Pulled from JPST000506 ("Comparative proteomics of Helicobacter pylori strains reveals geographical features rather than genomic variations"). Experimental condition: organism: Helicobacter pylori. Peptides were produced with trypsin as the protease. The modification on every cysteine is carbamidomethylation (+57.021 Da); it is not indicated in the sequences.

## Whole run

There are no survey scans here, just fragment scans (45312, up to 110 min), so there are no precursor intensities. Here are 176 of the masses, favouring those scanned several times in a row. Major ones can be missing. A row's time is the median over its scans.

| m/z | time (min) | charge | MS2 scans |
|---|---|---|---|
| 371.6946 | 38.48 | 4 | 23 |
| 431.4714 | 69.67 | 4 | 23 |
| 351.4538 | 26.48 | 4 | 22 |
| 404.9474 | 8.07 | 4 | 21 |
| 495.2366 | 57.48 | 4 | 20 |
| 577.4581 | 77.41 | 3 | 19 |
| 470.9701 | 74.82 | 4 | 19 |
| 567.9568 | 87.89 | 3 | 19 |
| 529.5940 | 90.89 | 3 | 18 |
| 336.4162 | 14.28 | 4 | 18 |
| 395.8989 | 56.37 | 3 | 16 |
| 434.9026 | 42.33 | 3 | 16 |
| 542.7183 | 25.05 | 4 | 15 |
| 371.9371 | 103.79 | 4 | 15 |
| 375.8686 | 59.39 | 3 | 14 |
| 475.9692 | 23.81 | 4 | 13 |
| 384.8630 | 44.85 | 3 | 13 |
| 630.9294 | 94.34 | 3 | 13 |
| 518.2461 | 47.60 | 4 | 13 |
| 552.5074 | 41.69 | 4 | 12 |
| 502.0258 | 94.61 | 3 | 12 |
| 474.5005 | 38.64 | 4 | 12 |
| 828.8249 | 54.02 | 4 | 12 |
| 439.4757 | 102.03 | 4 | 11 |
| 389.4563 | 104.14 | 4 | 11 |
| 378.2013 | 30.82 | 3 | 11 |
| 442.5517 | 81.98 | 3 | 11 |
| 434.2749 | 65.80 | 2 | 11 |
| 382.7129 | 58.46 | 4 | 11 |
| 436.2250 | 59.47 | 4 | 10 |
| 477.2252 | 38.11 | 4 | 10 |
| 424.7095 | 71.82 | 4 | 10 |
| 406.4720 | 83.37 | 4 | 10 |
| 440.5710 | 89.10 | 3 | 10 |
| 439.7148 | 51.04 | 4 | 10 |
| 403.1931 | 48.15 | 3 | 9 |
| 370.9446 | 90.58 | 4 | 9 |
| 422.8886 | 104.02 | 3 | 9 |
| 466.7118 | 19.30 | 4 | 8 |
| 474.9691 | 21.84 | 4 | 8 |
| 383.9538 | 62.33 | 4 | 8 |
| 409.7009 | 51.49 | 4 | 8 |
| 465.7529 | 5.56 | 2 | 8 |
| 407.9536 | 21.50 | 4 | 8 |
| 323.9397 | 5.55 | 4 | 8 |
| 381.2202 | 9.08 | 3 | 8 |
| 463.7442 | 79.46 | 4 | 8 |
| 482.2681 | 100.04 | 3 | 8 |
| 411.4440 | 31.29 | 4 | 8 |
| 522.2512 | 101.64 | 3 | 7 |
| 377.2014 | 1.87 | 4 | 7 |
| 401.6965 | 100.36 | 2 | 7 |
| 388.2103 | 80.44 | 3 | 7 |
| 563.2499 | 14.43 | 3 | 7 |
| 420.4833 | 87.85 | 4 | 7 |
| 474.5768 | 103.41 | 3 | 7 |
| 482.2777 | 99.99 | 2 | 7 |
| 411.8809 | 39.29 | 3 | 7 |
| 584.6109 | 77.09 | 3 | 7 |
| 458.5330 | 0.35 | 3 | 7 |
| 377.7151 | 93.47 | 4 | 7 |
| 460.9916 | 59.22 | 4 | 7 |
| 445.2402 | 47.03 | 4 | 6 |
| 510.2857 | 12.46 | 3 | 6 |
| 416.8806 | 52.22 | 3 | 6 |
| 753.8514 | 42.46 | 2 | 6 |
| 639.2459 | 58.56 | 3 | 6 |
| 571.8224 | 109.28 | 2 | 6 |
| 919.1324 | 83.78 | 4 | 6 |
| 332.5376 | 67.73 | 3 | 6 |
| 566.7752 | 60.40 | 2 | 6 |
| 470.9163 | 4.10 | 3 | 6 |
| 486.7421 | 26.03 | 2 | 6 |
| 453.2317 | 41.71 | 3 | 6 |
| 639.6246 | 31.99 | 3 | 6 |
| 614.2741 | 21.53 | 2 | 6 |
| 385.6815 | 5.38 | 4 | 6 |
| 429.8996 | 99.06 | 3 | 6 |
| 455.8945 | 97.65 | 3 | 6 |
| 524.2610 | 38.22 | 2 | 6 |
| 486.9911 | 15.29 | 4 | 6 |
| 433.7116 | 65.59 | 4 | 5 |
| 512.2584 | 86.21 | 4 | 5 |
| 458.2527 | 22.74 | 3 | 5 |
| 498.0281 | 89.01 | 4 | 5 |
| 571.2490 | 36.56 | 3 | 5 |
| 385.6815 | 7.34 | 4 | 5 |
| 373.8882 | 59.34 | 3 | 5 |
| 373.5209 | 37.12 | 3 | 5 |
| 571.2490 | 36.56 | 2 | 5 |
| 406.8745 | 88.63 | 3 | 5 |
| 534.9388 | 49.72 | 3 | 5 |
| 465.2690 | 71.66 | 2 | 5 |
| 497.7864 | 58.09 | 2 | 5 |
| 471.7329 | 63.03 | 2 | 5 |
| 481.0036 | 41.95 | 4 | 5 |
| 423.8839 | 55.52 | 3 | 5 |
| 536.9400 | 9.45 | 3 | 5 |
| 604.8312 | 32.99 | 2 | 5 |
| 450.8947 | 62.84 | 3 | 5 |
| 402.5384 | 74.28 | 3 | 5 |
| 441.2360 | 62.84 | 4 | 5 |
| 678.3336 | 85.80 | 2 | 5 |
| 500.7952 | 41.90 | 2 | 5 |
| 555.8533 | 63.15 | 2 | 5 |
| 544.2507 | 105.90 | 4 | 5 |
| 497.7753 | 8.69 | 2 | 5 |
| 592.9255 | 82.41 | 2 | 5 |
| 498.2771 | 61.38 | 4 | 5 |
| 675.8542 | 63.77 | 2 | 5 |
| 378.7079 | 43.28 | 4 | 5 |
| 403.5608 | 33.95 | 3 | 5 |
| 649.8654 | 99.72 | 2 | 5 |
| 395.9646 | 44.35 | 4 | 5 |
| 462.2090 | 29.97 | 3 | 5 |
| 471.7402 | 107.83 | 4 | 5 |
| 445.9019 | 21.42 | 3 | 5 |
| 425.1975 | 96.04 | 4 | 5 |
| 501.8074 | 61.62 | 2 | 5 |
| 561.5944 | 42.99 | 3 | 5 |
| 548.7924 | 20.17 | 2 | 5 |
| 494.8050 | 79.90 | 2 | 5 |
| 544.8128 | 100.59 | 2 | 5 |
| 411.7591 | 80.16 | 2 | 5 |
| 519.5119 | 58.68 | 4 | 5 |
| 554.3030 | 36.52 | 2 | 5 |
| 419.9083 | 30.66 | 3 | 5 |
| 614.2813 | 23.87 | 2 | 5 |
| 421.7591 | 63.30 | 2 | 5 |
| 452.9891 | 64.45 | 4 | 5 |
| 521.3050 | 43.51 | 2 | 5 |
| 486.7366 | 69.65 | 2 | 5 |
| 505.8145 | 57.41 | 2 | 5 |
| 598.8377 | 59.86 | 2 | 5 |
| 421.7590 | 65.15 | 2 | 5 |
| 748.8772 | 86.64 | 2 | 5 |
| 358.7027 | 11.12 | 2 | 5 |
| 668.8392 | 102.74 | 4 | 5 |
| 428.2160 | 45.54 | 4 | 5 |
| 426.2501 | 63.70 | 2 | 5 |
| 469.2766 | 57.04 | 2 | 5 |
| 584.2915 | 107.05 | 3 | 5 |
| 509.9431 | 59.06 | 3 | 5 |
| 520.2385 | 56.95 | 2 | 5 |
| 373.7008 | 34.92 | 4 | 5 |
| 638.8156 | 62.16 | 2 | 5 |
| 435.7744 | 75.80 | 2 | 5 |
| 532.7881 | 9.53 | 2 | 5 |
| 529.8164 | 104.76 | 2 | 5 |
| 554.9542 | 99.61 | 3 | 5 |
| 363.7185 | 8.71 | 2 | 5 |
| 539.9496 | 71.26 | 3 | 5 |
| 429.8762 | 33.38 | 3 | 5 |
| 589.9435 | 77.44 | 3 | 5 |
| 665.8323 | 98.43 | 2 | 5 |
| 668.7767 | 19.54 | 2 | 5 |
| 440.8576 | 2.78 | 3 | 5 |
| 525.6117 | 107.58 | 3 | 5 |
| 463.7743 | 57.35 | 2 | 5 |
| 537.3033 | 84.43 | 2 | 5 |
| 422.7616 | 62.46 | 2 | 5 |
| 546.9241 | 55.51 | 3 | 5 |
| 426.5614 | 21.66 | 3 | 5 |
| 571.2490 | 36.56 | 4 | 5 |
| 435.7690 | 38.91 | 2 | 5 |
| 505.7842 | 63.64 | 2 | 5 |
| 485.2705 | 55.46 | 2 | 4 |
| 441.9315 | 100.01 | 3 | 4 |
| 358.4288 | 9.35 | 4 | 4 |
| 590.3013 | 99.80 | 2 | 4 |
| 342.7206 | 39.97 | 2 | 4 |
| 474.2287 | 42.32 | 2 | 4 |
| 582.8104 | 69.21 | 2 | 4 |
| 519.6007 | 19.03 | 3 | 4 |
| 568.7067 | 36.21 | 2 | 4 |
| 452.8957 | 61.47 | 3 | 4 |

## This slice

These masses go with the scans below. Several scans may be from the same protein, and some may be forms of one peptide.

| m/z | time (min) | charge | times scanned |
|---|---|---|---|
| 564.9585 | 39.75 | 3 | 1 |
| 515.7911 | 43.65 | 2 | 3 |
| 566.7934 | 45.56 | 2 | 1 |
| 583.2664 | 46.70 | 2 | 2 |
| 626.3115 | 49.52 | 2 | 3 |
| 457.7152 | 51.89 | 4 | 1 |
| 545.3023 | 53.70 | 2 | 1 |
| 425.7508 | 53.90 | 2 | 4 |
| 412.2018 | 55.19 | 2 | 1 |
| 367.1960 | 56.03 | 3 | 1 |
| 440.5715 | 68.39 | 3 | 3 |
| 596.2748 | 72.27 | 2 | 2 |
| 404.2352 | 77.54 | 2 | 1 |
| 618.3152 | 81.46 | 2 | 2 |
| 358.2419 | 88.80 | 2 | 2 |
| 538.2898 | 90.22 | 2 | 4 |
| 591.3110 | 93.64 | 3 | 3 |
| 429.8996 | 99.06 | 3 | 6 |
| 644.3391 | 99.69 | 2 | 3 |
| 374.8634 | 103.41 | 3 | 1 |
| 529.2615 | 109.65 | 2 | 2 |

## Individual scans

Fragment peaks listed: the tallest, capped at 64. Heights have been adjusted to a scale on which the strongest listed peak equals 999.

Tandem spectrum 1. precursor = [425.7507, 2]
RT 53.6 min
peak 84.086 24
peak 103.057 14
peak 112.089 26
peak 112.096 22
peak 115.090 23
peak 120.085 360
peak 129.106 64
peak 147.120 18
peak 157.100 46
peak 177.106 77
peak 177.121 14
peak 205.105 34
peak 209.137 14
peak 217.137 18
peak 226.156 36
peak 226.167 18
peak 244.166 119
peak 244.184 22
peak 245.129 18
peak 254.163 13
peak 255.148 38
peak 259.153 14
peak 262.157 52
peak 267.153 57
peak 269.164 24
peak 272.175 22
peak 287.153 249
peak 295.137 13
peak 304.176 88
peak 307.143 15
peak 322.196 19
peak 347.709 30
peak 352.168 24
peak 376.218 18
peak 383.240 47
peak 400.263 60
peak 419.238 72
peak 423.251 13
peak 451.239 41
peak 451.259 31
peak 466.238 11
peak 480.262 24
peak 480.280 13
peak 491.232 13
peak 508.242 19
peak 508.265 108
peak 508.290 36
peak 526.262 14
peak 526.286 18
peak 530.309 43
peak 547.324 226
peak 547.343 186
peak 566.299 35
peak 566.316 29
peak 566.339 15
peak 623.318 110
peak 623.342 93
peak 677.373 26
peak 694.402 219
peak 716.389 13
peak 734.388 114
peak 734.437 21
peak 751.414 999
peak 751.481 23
Fragment matches: 112.089 imm R-NH3; 157.100 b2; 226.156 y2-H2O; 226.167 int(RP-CO); 244.166 y2; 254.163 int(RP); 304.176 b5^2; 347.709 y5^2; 352.168 int(GFF); 376.218 y6^2; 383.240 y3-NH3; 400.263 y3; 451.239 b4; 530.309 y4-NH3; 547.343 y4; 677.373 y5-NH3; 694.402 y5; 734.388 y6-NH3; 751.414 y6
Peptide: VGFFRPK (0.95)
Source protein: 2-oxoglutarate synthase subunit alpha (HGK51_02895, A0ABD7CBN9)

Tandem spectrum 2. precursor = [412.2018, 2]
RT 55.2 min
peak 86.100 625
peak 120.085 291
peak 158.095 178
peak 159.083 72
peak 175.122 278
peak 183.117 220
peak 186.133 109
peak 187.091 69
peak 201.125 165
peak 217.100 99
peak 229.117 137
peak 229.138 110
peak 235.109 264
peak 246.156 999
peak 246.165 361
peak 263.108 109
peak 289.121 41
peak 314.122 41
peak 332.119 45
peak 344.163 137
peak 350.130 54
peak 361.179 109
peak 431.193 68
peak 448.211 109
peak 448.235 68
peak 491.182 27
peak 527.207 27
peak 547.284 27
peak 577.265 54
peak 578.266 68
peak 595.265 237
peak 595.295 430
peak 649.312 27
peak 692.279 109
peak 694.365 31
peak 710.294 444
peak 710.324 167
Fragment matches: 158.095 y1-NH3; 201.125 a2; 229.117 b2; 246.156 y2; 344.163 y3-NH3; 361.179 y3; 431.193 y4-NH3; 448.211 y4; 577.265 y5-H2O; 578.266 y5-NH3; 710.324 y6
Peptide: IDFSDAR (0.99)
Source protein: Translation initiation factor IF-2 (infB, P55972)

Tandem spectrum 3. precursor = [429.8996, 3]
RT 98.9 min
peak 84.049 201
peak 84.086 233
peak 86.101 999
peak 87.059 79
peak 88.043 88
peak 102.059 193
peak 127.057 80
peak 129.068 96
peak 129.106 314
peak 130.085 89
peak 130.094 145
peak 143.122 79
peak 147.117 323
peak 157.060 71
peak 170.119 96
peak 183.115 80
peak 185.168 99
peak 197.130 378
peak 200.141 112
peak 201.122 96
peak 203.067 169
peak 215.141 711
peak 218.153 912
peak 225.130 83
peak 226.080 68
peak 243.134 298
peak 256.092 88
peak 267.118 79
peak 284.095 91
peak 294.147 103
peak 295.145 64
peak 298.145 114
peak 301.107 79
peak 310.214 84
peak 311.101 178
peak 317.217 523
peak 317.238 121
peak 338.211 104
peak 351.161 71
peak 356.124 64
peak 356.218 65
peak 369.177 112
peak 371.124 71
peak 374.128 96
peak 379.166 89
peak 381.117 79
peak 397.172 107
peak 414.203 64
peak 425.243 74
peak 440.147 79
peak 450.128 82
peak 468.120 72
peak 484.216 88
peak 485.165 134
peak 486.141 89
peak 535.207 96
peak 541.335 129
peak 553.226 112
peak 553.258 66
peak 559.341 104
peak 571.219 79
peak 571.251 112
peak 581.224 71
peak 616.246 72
Fragment matches: 130.085 y1-NH3; 201.122 y2-NH3; 215.141 a2; 218.153 y2; 243.134 b2; 317.217 y3; 338.211 b3-H2O; 356.218 b3; 374.128 int(SDGN); 425.243 b4-H2O; 541.335 y5-H2O; 559.341 y5
Peptide: EIISDGNELVAK (0.90)
Source protein: 2-oxoglutarate synthase subunit alpha (HGK51_02895, A0ABD7CBN9)

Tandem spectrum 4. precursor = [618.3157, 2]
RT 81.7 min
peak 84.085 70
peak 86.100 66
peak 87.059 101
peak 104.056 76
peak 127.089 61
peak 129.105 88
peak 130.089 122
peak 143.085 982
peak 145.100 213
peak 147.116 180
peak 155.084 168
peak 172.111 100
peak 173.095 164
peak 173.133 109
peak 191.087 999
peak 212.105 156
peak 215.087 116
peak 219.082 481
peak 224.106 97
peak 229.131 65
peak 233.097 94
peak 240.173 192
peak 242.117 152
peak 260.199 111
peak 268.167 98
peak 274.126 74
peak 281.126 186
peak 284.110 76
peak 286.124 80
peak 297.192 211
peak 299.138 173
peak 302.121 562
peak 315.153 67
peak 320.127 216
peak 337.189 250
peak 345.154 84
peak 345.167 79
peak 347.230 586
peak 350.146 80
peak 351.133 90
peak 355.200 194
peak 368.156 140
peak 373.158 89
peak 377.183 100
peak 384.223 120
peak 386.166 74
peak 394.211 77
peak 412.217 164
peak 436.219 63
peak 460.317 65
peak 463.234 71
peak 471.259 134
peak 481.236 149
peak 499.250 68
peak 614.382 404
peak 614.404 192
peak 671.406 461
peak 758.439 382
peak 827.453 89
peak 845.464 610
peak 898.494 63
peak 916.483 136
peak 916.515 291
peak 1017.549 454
Fragment matches: 147.116 y1; 191.087 a2; 212.105 int(GPG); 215.087 int(MT-H2O); 219.082 b2; 233.097 int(MT); 260.199 y2; 268.167 int(PGI); 299.138 int(SGPG); 302.121 b3-H2O; 320.127 b3; 347.230 y3; 355.200 int(PGIS); 373.158 b4-H2O; 460.317 y4; 614.382 y6; 671.406 y7; 758.439 y8; 827.453 y9-H2O; 845.464 y9; 898.494 y10-H2O; 916.515 y10; 1017.549 y11
Peptide: SMTASSGPGISLK (0.99)
Source protein: 2-oxoglutarate synthase subunit alpha (HGK51_02895, A0ABD7CBN9)

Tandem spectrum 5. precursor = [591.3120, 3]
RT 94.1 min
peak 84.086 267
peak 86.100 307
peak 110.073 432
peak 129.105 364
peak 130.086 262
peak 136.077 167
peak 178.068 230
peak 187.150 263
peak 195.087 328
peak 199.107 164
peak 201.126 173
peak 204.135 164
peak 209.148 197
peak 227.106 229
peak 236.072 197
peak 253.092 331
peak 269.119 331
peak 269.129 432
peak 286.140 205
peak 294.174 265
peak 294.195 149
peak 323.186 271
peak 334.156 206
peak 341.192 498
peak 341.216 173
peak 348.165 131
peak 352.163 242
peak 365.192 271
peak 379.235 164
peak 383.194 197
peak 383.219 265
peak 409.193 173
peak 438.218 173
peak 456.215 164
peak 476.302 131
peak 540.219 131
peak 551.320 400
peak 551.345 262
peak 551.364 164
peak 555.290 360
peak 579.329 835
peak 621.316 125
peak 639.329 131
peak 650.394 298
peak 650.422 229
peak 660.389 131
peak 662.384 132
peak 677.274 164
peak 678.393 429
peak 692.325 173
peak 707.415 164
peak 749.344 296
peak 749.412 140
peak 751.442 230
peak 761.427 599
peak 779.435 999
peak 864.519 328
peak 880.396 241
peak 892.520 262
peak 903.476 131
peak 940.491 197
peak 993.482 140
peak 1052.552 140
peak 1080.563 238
Fragment matches: 110.073 imm H; 130.086 y1-NH3; 204.135 y2; 269.129 b2-NH3; 341.192 y3; 352.163 int(HVD); 365.192 b3-H2O; 438.218 y4-H2O; 456.215 y4; 555.290 y5; 579.329 b5; 650.394 a6; 660.389 b6-H2O; 678.393 b6; 751.442 a7; 761.427 b7-H2O; 779.435 b7; 880.396 y8; 892.520 b8; 993.482 y9
Peptide: ERPPVVTIMGHVDHGK (0.99)
Source protein: Translation initiation factor IF-2 (infB, P55972)

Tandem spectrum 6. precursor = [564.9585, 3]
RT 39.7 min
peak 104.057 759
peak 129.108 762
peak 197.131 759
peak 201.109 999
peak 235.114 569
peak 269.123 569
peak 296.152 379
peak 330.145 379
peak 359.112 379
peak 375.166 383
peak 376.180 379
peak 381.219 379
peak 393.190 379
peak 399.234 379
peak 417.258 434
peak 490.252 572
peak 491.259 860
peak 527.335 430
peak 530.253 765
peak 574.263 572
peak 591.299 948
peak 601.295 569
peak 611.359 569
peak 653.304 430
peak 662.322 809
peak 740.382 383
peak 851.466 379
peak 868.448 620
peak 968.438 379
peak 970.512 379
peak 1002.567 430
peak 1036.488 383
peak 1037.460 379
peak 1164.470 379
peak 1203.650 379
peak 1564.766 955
Fragment matches: 296.152 y5^2; 393.190 y3; 490.252 y4; 527.335 b4; 574.263 y5-NH3; 591.299 y5; 662.322 y6; 1036.488 y9
Peptide: KLEREPNYATPMSR as its M+1 isotope (0.40); alternatively KLEREPNYATPM[Oxidation]AR as its M+1 isotope (0.10)
Source protein: cytochrome-c oxidase (ccoN, A0AAC8MZB3), if the peptide is right

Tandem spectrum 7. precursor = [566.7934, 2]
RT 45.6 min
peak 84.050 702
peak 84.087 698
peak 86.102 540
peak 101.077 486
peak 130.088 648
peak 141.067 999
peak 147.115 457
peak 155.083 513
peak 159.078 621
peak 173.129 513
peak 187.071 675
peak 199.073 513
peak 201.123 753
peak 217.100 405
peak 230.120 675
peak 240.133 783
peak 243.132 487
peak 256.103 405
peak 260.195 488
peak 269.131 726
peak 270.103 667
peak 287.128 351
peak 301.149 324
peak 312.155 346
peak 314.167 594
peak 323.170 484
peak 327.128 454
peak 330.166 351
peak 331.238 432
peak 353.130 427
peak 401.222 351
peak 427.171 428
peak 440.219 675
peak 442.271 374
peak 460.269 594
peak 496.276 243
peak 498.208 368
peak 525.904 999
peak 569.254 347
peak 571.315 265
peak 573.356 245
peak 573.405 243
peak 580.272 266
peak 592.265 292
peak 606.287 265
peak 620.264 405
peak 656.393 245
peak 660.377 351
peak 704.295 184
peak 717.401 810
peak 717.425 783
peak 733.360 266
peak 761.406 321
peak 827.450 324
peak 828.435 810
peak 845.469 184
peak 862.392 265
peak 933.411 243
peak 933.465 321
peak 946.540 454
Fragment matches: 130.088 y1-NH3; 147.115 y1; 159.078 a2; 187.071 b2; 260.195 y2; 270.103 b3-H2O; 312.155 int(SLE-H2O); 330.166 int(SLE); 331.238 y3; 442.271 y4-H2O; 460.269 y4; 573.356 y5; 717.425 y7; 827.450 y8-H2O; 828.435 y8-NH3; 845.469 y8
Peptide: ADTQGSLEAIK (0.99)
Source protein: Translation initiation factor IF-2 (infB, P55972)

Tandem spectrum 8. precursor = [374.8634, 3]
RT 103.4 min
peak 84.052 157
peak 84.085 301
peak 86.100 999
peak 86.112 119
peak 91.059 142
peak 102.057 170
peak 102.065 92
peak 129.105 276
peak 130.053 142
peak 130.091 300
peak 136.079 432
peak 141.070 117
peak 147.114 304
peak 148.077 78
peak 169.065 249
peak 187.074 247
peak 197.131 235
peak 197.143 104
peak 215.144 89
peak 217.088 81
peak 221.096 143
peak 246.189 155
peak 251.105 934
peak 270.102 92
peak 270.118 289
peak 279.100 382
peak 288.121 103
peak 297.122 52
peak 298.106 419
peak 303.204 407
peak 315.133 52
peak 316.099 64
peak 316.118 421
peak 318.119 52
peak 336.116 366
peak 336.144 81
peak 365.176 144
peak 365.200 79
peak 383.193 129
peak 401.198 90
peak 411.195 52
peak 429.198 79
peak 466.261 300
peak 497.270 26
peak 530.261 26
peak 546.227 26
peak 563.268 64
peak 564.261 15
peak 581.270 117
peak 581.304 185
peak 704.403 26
Fragment matches: 86.100 imm L/I; 102.057 a1; 129.105 y1-H2O; 136.079 imm Y; 147.114 y1; 169.065 b2-H2O; 187.074 b2; 288.121 a3; 298.106 b3-H2O; 303.204 y3; 316.118 b3; 411.195 b4-H2O; 429.198 b4; 466.261 y4; 497.270 y9^2; 564.261 y5-NH3; 581.304 y5
Peptide: EGEIIDYGVK (0.99)
Source protein: Protein RecA (recA, P42445)

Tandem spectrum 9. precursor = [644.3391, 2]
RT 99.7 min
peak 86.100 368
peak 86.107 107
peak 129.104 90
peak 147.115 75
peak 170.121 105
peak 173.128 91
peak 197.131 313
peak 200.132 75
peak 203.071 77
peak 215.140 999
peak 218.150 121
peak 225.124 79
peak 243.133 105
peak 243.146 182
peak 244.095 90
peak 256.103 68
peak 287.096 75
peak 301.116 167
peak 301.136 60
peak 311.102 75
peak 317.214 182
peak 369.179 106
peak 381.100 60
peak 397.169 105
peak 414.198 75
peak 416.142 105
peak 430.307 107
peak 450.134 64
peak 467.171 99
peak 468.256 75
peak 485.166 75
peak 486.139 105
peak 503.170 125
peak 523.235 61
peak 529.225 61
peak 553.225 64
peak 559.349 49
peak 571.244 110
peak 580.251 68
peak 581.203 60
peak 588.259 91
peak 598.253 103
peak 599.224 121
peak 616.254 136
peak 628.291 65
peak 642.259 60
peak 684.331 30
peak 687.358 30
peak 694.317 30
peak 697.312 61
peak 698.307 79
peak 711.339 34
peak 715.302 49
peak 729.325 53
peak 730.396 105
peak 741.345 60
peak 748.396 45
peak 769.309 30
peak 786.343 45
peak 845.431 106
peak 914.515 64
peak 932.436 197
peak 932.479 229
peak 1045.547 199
Same neutral mass as scan 3, at another charge. Recurring here: that scan's b2, y2, y3 and y5.
Fragment matches: 147.115 y1; 215.140 a2; 218.150 y2; 225.124 b2-H2O; 243.133 b2; 287.096 int(DGN); 301.116 int(GNE); 317.214 y3; 414.198 int(GNEL); 416.142 int(DGNE); 430.307 y4; 559.349 y5; 711.339 b7-H2O; 730.396 y7; 845.431 y8; 932.479 y9; 1045.547 y10
Peptide: EIISDGNELVAK (0.99)
Source protein: 2-oxoglutarate synthase subunit alpha (HGK51_02895, A0ABD7CBN9)

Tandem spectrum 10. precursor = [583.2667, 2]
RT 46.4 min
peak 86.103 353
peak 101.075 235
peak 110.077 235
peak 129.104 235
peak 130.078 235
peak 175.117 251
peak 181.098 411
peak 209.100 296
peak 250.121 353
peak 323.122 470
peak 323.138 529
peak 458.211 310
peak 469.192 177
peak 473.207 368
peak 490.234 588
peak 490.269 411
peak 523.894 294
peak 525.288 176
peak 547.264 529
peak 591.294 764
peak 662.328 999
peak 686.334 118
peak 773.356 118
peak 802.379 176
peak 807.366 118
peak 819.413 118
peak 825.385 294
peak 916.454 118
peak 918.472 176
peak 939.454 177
Fragment matches: 175.117 y1; 323.138 b3-H2O; 591.294 y5; 662.328 y6; 773.356 b7; 807.366 y7-H2O; 825.385 y7; 939.454 y8
Peptide: EPNYATPMSR (0.75); alternatively EPNYATPM[Oxidation]AR (0.25)
Source protein: cytochrome-c oxidase (ccoN, A0AAC8MZB3), if the peptide is right

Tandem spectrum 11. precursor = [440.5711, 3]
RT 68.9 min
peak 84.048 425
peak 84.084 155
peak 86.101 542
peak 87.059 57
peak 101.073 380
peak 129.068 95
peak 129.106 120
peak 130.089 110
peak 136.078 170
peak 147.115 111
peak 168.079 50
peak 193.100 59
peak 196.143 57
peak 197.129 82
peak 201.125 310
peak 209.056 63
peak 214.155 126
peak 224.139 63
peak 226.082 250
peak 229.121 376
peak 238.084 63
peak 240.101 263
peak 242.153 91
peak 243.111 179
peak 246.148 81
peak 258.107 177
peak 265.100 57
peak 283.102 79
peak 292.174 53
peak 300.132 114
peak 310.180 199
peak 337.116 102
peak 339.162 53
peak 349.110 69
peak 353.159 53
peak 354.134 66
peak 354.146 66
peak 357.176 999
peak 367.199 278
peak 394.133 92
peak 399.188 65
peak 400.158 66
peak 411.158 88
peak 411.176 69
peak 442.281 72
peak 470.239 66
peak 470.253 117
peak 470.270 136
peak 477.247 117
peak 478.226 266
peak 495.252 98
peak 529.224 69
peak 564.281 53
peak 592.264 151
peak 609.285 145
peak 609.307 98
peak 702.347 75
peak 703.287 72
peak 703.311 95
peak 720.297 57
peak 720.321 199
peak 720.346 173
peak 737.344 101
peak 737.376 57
Fragment matches: 101.073 imm Q; 136.078 imm Y; 147.115 y1; 201.125 a2; 229.121 b2; 300.132 int(NQG); 310.180 y2; 339.162 b3-H2O; 357.176 b3; 367.199 y3; 470.253 b4; 477.247 y4-H2O; 478.226 y4-NH3; 495.252 y4; 592.264 y5-NH3; 609.307 y5; 720.321 y6-NH3; 737.344 y6
Peptide: VEQILQNQGYK (0.99)
Source protein: Neuraminyllactose-binding hemagglutinin (hpaA, Q48261)

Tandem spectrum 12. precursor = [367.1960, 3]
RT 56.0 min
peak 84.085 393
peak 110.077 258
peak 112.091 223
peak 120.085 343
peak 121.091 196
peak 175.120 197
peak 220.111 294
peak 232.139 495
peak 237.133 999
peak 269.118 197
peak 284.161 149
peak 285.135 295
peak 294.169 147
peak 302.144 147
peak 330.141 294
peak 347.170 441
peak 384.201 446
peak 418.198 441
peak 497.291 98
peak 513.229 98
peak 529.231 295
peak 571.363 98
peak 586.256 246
Fragment matches: 175.120 y1; 232.139 y2; 237.133 b2; 285.135 int(HF); 302.144 y6^2; 330.141 y3-NH3; 347.170 y3; 384.201 b3; 418.198 y4; 497.291 b4; 529.231 y5-NH3; 586.256 y6-NH3
Peptide: VHFLGQAN[Deamidated]GR (0.99)
Source protein: 2-oxoglutarate synthase subunit alpha (HGK51_02895, A0ABD7CBN9)

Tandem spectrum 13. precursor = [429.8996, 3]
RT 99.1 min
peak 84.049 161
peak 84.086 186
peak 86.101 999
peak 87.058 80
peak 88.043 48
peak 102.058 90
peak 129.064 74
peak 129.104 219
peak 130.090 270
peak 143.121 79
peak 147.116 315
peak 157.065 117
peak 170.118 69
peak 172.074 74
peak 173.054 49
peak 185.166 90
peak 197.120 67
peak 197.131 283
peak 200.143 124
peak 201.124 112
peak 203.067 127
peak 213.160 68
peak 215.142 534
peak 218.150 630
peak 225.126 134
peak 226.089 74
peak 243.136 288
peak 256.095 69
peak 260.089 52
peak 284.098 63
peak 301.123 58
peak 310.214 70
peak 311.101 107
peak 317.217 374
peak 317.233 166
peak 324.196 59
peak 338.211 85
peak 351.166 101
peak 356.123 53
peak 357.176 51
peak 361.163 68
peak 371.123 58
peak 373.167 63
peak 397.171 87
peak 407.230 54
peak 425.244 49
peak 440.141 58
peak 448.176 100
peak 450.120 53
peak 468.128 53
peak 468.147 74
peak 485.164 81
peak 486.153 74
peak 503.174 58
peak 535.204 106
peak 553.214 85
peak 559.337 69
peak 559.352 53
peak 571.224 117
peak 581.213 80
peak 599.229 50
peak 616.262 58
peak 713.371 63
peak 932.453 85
Same precursor as scan 3 and at about the same time. The peaks in common include scan 3's b2, y2, y3 and y5.
Fragment matches: 129.104 y1-H2O; 201.124 y2-NH3; 215.142 a2; 218.150 y2; 225.126 b2-H2O; 243.136 b2; 260.089 int(SDG); 317.217 y3; 338.211 b3-H2O; 357.176 int(NEL); 425.244 b4-H2O; 559.352 y5; 713.371 y7-NH3; 932.453 y9
Peptide: EIISDGNELVAK (0.90)
Source protein: 2-oxoglutarate synthase subunit alpha (HGK51_02895, A0ABD7CBN9)

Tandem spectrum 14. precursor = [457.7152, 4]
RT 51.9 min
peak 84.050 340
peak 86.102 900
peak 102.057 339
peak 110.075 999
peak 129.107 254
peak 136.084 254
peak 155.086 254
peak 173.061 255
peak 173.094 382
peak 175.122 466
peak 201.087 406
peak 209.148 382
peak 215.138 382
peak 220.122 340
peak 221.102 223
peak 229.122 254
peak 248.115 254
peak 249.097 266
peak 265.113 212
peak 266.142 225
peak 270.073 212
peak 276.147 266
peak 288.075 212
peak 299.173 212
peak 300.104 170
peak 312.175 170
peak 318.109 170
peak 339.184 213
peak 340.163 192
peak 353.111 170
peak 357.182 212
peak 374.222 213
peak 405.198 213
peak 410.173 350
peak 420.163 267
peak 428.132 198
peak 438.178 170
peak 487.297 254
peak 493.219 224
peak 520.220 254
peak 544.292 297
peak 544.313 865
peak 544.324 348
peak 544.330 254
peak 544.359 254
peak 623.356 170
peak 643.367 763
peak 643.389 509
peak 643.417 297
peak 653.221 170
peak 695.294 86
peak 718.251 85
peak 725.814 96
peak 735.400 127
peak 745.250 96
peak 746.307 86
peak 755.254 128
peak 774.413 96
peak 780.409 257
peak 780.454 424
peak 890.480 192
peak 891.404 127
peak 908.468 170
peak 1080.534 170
Fragment matches: 173.094 a2; 175.122 y1; 201.087 b2; 357.182 y3-NH3; 374.222 y3; 487.297 y4; 544.324 y5; 643.389 y6; 780.454 y7; 1080.534 y10
Peptide: AEIDGDM[Oxidation]GDQHVGLQAR (0.99)
Source protein: Protein RecA (recA, P42445)

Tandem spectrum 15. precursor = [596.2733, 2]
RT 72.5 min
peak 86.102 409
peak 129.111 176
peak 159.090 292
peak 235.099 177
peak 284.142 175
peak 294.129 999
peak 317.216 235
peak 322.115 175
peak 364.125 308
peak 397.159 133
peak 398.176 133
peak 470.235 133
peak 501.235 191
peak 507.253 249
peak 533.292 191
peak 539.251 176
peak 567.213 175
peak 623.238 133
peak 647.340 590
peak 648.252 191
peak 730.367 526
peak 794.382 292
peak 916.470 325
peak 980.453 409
Fragment matches: 159.090 imm W; 317.216 y3; 398.176 b3; 507.253 y9-CH4SO^2; 533.292 y5; 539.251 y9^2; 647.340 y6; 730.367 y7-CH4SO; 794.382 y7; 980.453 y8
Peptide: NPWM[Oxidation]NESGIK (0.99)
Source protein: Translation initiation factor IF-2 (infB, P55972)

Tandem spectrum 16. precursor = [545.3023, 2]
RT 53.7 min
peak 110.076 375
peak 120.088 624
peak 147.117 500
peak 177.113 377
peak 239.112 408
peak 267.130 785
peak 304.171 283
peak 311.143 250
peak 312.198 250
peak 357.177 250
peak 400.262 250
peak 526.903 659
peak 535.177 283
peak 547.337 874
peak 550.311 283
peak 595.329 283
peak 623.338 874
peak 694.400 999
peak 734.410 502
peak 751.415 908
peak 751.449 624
Fragment matches: 400.262 y3; 547.337 y4; 694.400 y5; 734.410 y6-NH3; 751.415 y6
Peptide: [Gln->pyro-Glu]-QKVGFFRPK (0.45)
Source protein: 2-oxoglutarate synthase subunit alpha (HGK51_02895, A0ABD7CBN9), if the peptide is right

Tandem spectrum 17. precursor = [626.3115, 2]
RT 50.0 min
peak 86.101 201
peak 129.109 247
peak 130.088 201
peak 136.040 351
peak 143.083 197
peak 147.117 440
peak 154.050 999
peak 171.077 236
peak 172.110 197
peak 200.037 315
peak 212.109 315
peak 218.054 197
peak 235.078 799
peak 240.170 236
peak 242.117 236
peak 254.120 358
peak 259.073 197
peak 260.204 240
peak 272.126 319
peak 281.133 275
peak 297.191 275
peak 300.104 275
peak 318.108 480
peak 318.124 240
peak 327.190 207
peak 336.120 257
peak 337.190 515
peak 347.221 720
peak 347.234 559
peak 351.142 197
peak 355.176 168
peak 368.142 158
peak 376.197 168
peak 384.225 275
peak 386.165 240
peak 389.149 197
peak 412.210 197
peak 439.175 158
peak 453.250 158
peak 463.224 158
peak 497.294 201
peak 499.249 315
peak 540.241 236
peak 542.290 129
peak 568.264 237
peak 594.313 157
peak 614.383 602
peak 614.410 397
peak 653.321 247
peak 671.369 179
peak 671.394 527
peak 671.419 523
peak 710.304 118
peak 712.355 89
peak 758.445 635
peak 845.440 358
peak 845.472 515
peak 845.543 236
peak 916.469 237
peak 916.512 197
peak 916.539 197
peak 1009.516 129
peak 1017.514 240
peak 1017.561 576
Compared with scan 4, the neutral mass is about 15.99 Da heavier. The peaks in common include that scan's y3, y6, y7, y8, y9, y10 and y11. Moved by the same mass: scan 4's b2 to 235.078, b3 to 336.120.
Fragment matches: 130.088 y1-NH3; 171.077 b2-CH4SO; 235.078 b2; 242.117 int(SGP); 272.126 b3-CH4SO; 318.108 b3-H2O; 336.120 b3; 347.234 y3; 389.149 b4-H2O; 614.383 y6; 671.419 y7; 758.445 y8; 845.472 y9; 916.512 y10; 1017.561 y11
Peptide: SM[Oxidation]TASSGPGISLK (0.99)
Source protein: 2-oxoglutarate synthase subunit alpha (HGK51_02895, A0ABD7CBN9)

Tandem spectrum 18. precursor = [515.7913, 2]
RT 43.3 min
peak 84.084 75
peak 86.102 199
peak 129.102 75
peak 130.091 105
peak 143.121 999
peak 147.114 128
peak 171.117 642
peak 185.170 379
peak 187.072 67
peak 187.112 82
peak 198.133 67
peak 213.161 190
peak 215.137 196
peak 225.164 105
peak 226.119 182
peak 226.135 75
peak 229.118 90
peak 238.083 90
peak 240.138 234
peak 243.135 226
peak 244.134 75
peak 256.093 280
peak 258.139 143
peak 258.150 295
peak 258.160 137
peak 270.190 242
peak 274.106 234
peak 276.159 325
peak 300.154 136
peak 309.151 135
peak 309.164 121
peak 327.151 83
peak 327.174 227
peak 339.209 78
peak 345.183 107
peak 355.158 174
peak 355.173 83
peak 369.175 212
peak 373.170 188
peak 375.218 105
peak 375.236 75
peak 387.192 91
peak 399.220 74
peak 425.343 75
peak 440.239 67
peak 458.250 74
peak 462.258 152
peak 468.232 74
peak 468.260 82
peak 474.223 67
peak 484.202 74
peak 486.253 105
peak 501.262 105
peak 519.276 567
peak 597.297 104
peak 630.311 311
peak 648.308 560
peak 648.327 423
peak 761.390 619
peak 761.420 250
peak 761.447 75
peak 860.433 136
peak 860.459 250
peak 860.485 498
Fragment matches: 129.102 y1-H2O; 143.121 a2; 147.114 y1; 171.117 b2; 256.093 int(EGS-H2O); 258.150 y2-H2O; 274.106 int(EGS); 276.159 y2; 375.218 y3; 387.192 int(LEGS); 462.258 y4; 501.262 y5-H2O; 519.276 y5; 630.311 y6-H2O; 648.327 y6; 761.390 y7; 860.485 y8
Peptide: AVVLEGSVEK (0.99)
Source protein: Translation initiation factor IF-2 (infB, P55972)

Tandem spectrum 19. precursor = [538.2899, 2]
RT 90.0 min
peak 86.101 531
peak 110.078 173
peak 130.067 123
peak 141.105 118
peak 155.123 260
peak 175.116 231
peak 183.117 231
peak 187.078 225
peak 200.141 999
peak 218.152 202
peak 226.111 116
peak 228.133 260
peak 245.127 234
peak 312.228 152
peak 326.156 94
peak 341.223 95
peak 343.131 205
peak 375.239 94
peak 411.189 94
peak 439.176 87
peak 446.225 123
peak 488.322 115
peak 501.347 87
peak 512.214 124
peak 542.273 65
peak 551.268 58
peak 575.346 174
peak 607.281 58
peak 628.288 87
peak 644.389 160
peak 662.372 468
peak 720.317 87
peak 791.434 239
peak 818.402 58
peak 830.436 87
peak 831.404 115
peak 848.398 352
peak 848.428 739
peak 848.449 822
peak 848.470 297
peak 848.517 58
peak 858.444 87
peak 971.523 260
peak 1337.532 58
Fragment matches: 175.116 y1; 200.141 a2; 228.133 b2; 245.127 y2-NH3; 375.239 y3; 488.322 y4; 575.346 y5; 662.372 y6; 791.434 y7; 830.436 y8-H2O; 831.404 y8-NH3; 848.449 y8
Peptide: NIGESSILSR (0.99)
Source protein: Carbon starvation protein A (HK440_06470, A0AAE7ARA8)

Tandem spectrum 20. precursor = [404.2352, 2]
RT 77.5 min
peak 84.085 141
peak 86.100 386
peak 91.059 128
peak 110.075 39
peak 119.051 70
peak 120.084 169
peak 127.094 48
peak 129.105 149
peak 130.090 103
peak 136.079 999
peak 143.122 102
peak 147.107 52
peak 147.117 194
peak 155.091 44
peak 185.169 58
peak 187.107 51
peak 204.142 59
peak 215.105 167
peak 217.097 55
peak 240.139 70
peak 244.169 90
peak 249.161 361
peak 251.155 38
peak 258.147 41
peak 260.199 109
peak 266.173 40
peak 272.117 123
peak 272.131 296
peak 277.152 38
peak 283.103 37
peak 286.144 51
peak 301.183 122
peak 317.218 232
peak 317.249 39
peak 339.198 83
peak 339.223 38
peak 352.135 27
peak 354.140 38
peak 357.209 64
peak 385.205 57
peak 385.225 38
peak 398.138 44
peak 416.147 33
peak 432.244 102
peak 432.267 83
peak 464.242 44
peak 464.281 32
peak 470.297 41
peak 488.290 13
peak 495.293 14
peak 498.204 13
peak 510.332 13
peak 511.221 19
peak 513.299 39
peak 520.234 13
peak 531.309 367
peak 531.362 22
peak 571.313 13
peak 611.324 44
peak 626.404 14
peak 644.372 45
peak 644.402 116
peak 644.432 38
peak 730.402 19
Fragment matches: 249.161 a2; 260.199 y2; 277.152 b2; 317.218 y3; 385.205 int(IVDG); 432.244 y4; 513.299 y5-H2O; 531.309 y5; 644.402 y6
Peptide: YIVDGIK (0.98)
Source protein: Translation initiation factor IF-2 (infB, P55972)

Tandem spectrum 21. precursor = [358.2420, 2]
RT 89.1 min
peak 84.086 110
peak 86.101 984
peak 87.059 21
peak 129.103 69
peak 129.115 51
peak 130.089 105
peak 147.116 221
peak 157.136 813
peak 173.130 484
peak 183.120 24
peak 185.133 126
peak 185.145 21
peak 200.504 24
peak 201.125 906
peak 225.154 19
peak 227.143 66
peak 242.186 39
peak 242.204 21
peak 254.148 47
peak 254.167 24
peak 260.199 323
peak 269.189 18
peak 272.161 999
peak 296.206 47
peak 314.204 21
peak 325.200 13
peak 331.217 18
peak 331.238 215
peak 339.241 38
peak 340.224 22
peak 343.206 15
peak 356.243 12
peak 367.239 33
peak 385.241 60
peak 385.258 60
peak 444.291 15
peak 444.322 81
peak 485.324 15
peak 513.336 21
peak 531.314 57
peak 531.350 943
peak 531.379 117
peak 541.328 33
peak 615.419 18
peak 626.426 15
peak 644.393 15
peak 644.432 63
Fragment matches: 129.103 y1-H2O; 157.136 a2; 173.130 int(IS-CO); 201.125 int(IS); 242.186 y2-H2O; 254.148 b3-H2O; 260.199 y2; 272.161 b3; 314.204 y3-NH3; 331.238 y3; 367.239 b4-H2O; 385.241 b4; 444.322 y4; 513.336 y5-H2O; 531.350 y5; 626.426 y6-H2O; 644.432 y6
Peptide: AISLAIK (0.95); alternatively ALSLALK (0.05)
Source protein: Protein RecA (recA, P42445)

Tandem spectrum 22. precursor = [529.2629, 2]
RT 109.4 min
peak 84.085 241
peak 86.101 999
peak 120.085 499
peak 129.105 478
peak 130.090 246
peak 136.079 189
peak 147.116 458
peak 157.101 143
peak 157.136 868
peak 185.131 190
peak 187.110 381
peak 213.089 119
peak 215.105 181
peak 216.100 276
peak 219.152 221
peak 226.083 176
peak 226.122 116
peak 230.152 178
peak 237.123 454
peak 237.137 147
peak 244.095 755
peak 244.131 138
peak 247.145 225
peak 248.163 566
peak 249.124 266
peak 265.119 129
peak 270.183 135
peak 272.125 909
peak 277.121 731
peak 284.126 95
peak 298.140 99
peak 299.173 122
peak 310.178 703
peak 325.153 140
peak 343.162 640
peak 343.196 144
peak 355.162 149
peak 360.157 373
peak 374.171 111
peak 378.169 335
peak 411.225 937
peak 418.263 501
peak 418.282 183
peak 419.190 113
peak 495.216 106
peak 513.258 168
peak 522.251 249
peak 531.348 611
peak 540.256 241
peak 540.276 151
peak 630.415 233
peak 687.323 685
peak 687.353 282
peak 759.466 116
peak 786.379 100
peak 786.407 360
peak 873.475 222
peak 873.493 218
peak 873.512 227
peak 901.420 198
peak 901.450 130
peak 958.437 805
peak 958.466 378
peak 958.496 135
Fragment matches: 136.079 imm Y; 244.131 a3; 272.125 b3; 310.178 y2; 360.157 int(FET-H2O); 378.169 int(FET); 411.225 y3; 419.190 int(GDVF); 522.251 y4-H2O; 540.276 y4; 687.323 y5; 786.407 y6; 901.420 y7; 958.437 y8
Peptide: VGDVFETYK (0.99)
Source protein: Translation initiation factor IF-2 (infB, P55972)

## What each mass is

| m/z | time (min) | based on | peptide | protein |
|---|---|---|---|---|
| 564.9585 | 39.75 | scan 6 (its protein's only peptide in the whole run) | KLEREPNYATPMSR as its M+1 isotope (only a guess) | ccoN, if the peptide is right (rests on one peptide) |
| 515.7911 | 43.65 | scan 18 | AVVLEGSVEK | infB |
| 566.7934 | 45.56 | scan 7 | ADTQGSLEAIK | infB |
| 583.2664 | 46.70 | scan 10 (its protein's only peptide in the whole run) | EPNYATPMSR (uncertain) | ccoN, if the peptide is right (rests on one peptide) |
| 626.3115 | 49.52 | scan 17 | SM[Oxidation]TASSGPGISLK | 2-oxoglutarate synthase subunit alpha (A0ABD7CBN9) |
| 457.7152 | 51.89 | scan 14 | AEIDGDM[Oxidation]GDQHVGLQAR | recA |
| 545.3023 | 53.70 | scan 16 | [Gln->pyro-Glu]-QKVGFFRPK (only a guess) | 2-oxoglutarate synthase subunit alpha (A0ABD7CBN9), if the peptide is right |
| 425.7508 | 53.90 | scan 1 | VGFFRPK | 2-oxoglutarate synthase subunit alpha (A0ABD7CBN9) |
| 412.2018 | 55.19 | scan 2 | IDFSDAR | infB |
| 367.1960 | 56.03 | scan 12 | VHFLGQAN[Deamidated]GR | 2-oxoglutarate synthase subunit alpha (A0ABD7CBN9) |
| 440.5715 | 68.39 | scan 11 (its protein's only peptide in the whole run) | VEQILQNQGYK | hpaA (rests on one peptide) |
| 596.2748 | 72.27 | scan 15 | NPWM[Oxidation]NESGIK | infB |
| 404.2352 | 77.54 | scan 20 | YIVDGIK | infB |
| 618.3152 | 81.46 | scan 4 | SMTASSGPGISLK | 2-oxoglutarate synthase subunit alpha (A0ABD7CBN9) |
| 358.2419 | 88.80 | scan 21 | AISLAIK | recA |
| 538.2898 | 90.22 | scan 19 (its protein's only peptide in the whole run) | NIGESSILSR | Carbon starvation protein A (A0AAE7ARA8) (rests on one peptide) |
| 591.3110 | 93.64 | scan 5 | ERPPVVTIMGHVDHGK | infB |
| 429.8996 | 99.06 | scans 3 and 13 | EIISDGNELVAK | 2-oxoglutarate synthase subunit alpha (A0ABD7CBN9) |
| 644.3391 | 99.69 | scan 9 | EIISDGNELVAK | 2-oxoglutarate synthase subunit alpha (A0ABD7CBN9) |
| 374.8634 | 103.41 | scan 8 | EGEIIDYGVK | recA |
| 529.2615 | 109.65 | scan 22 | VGDVFETYK | infB |

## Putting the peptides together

- Scans 1, 3, 4, 9, 12, 13 and 17: 4 peptides of 2-oxoglutarate synthase subunit alpha (HGK51_02895, A0ABD7CBN9). These scans cover residues 3-14, 73-85, 304-310 and 352-361 of its 375 residues. Scan 16 may belong here too.
- Scans 2, 5, 7, 15, 18, 20 and 22: 7 peptides of Translation initiation factor IF-2 (infB, P55972). These scans cover residues 52-58, 281-287, 336-345, 443-458, 621-630, 749-759 and 928-936 of its 944 residues.
- Scans 8, 14 and 21: 3 peptides of Protein RecA (recA, P42445). These scans cover residues 10-16, 154-170 and 273-282 of its 347 residues.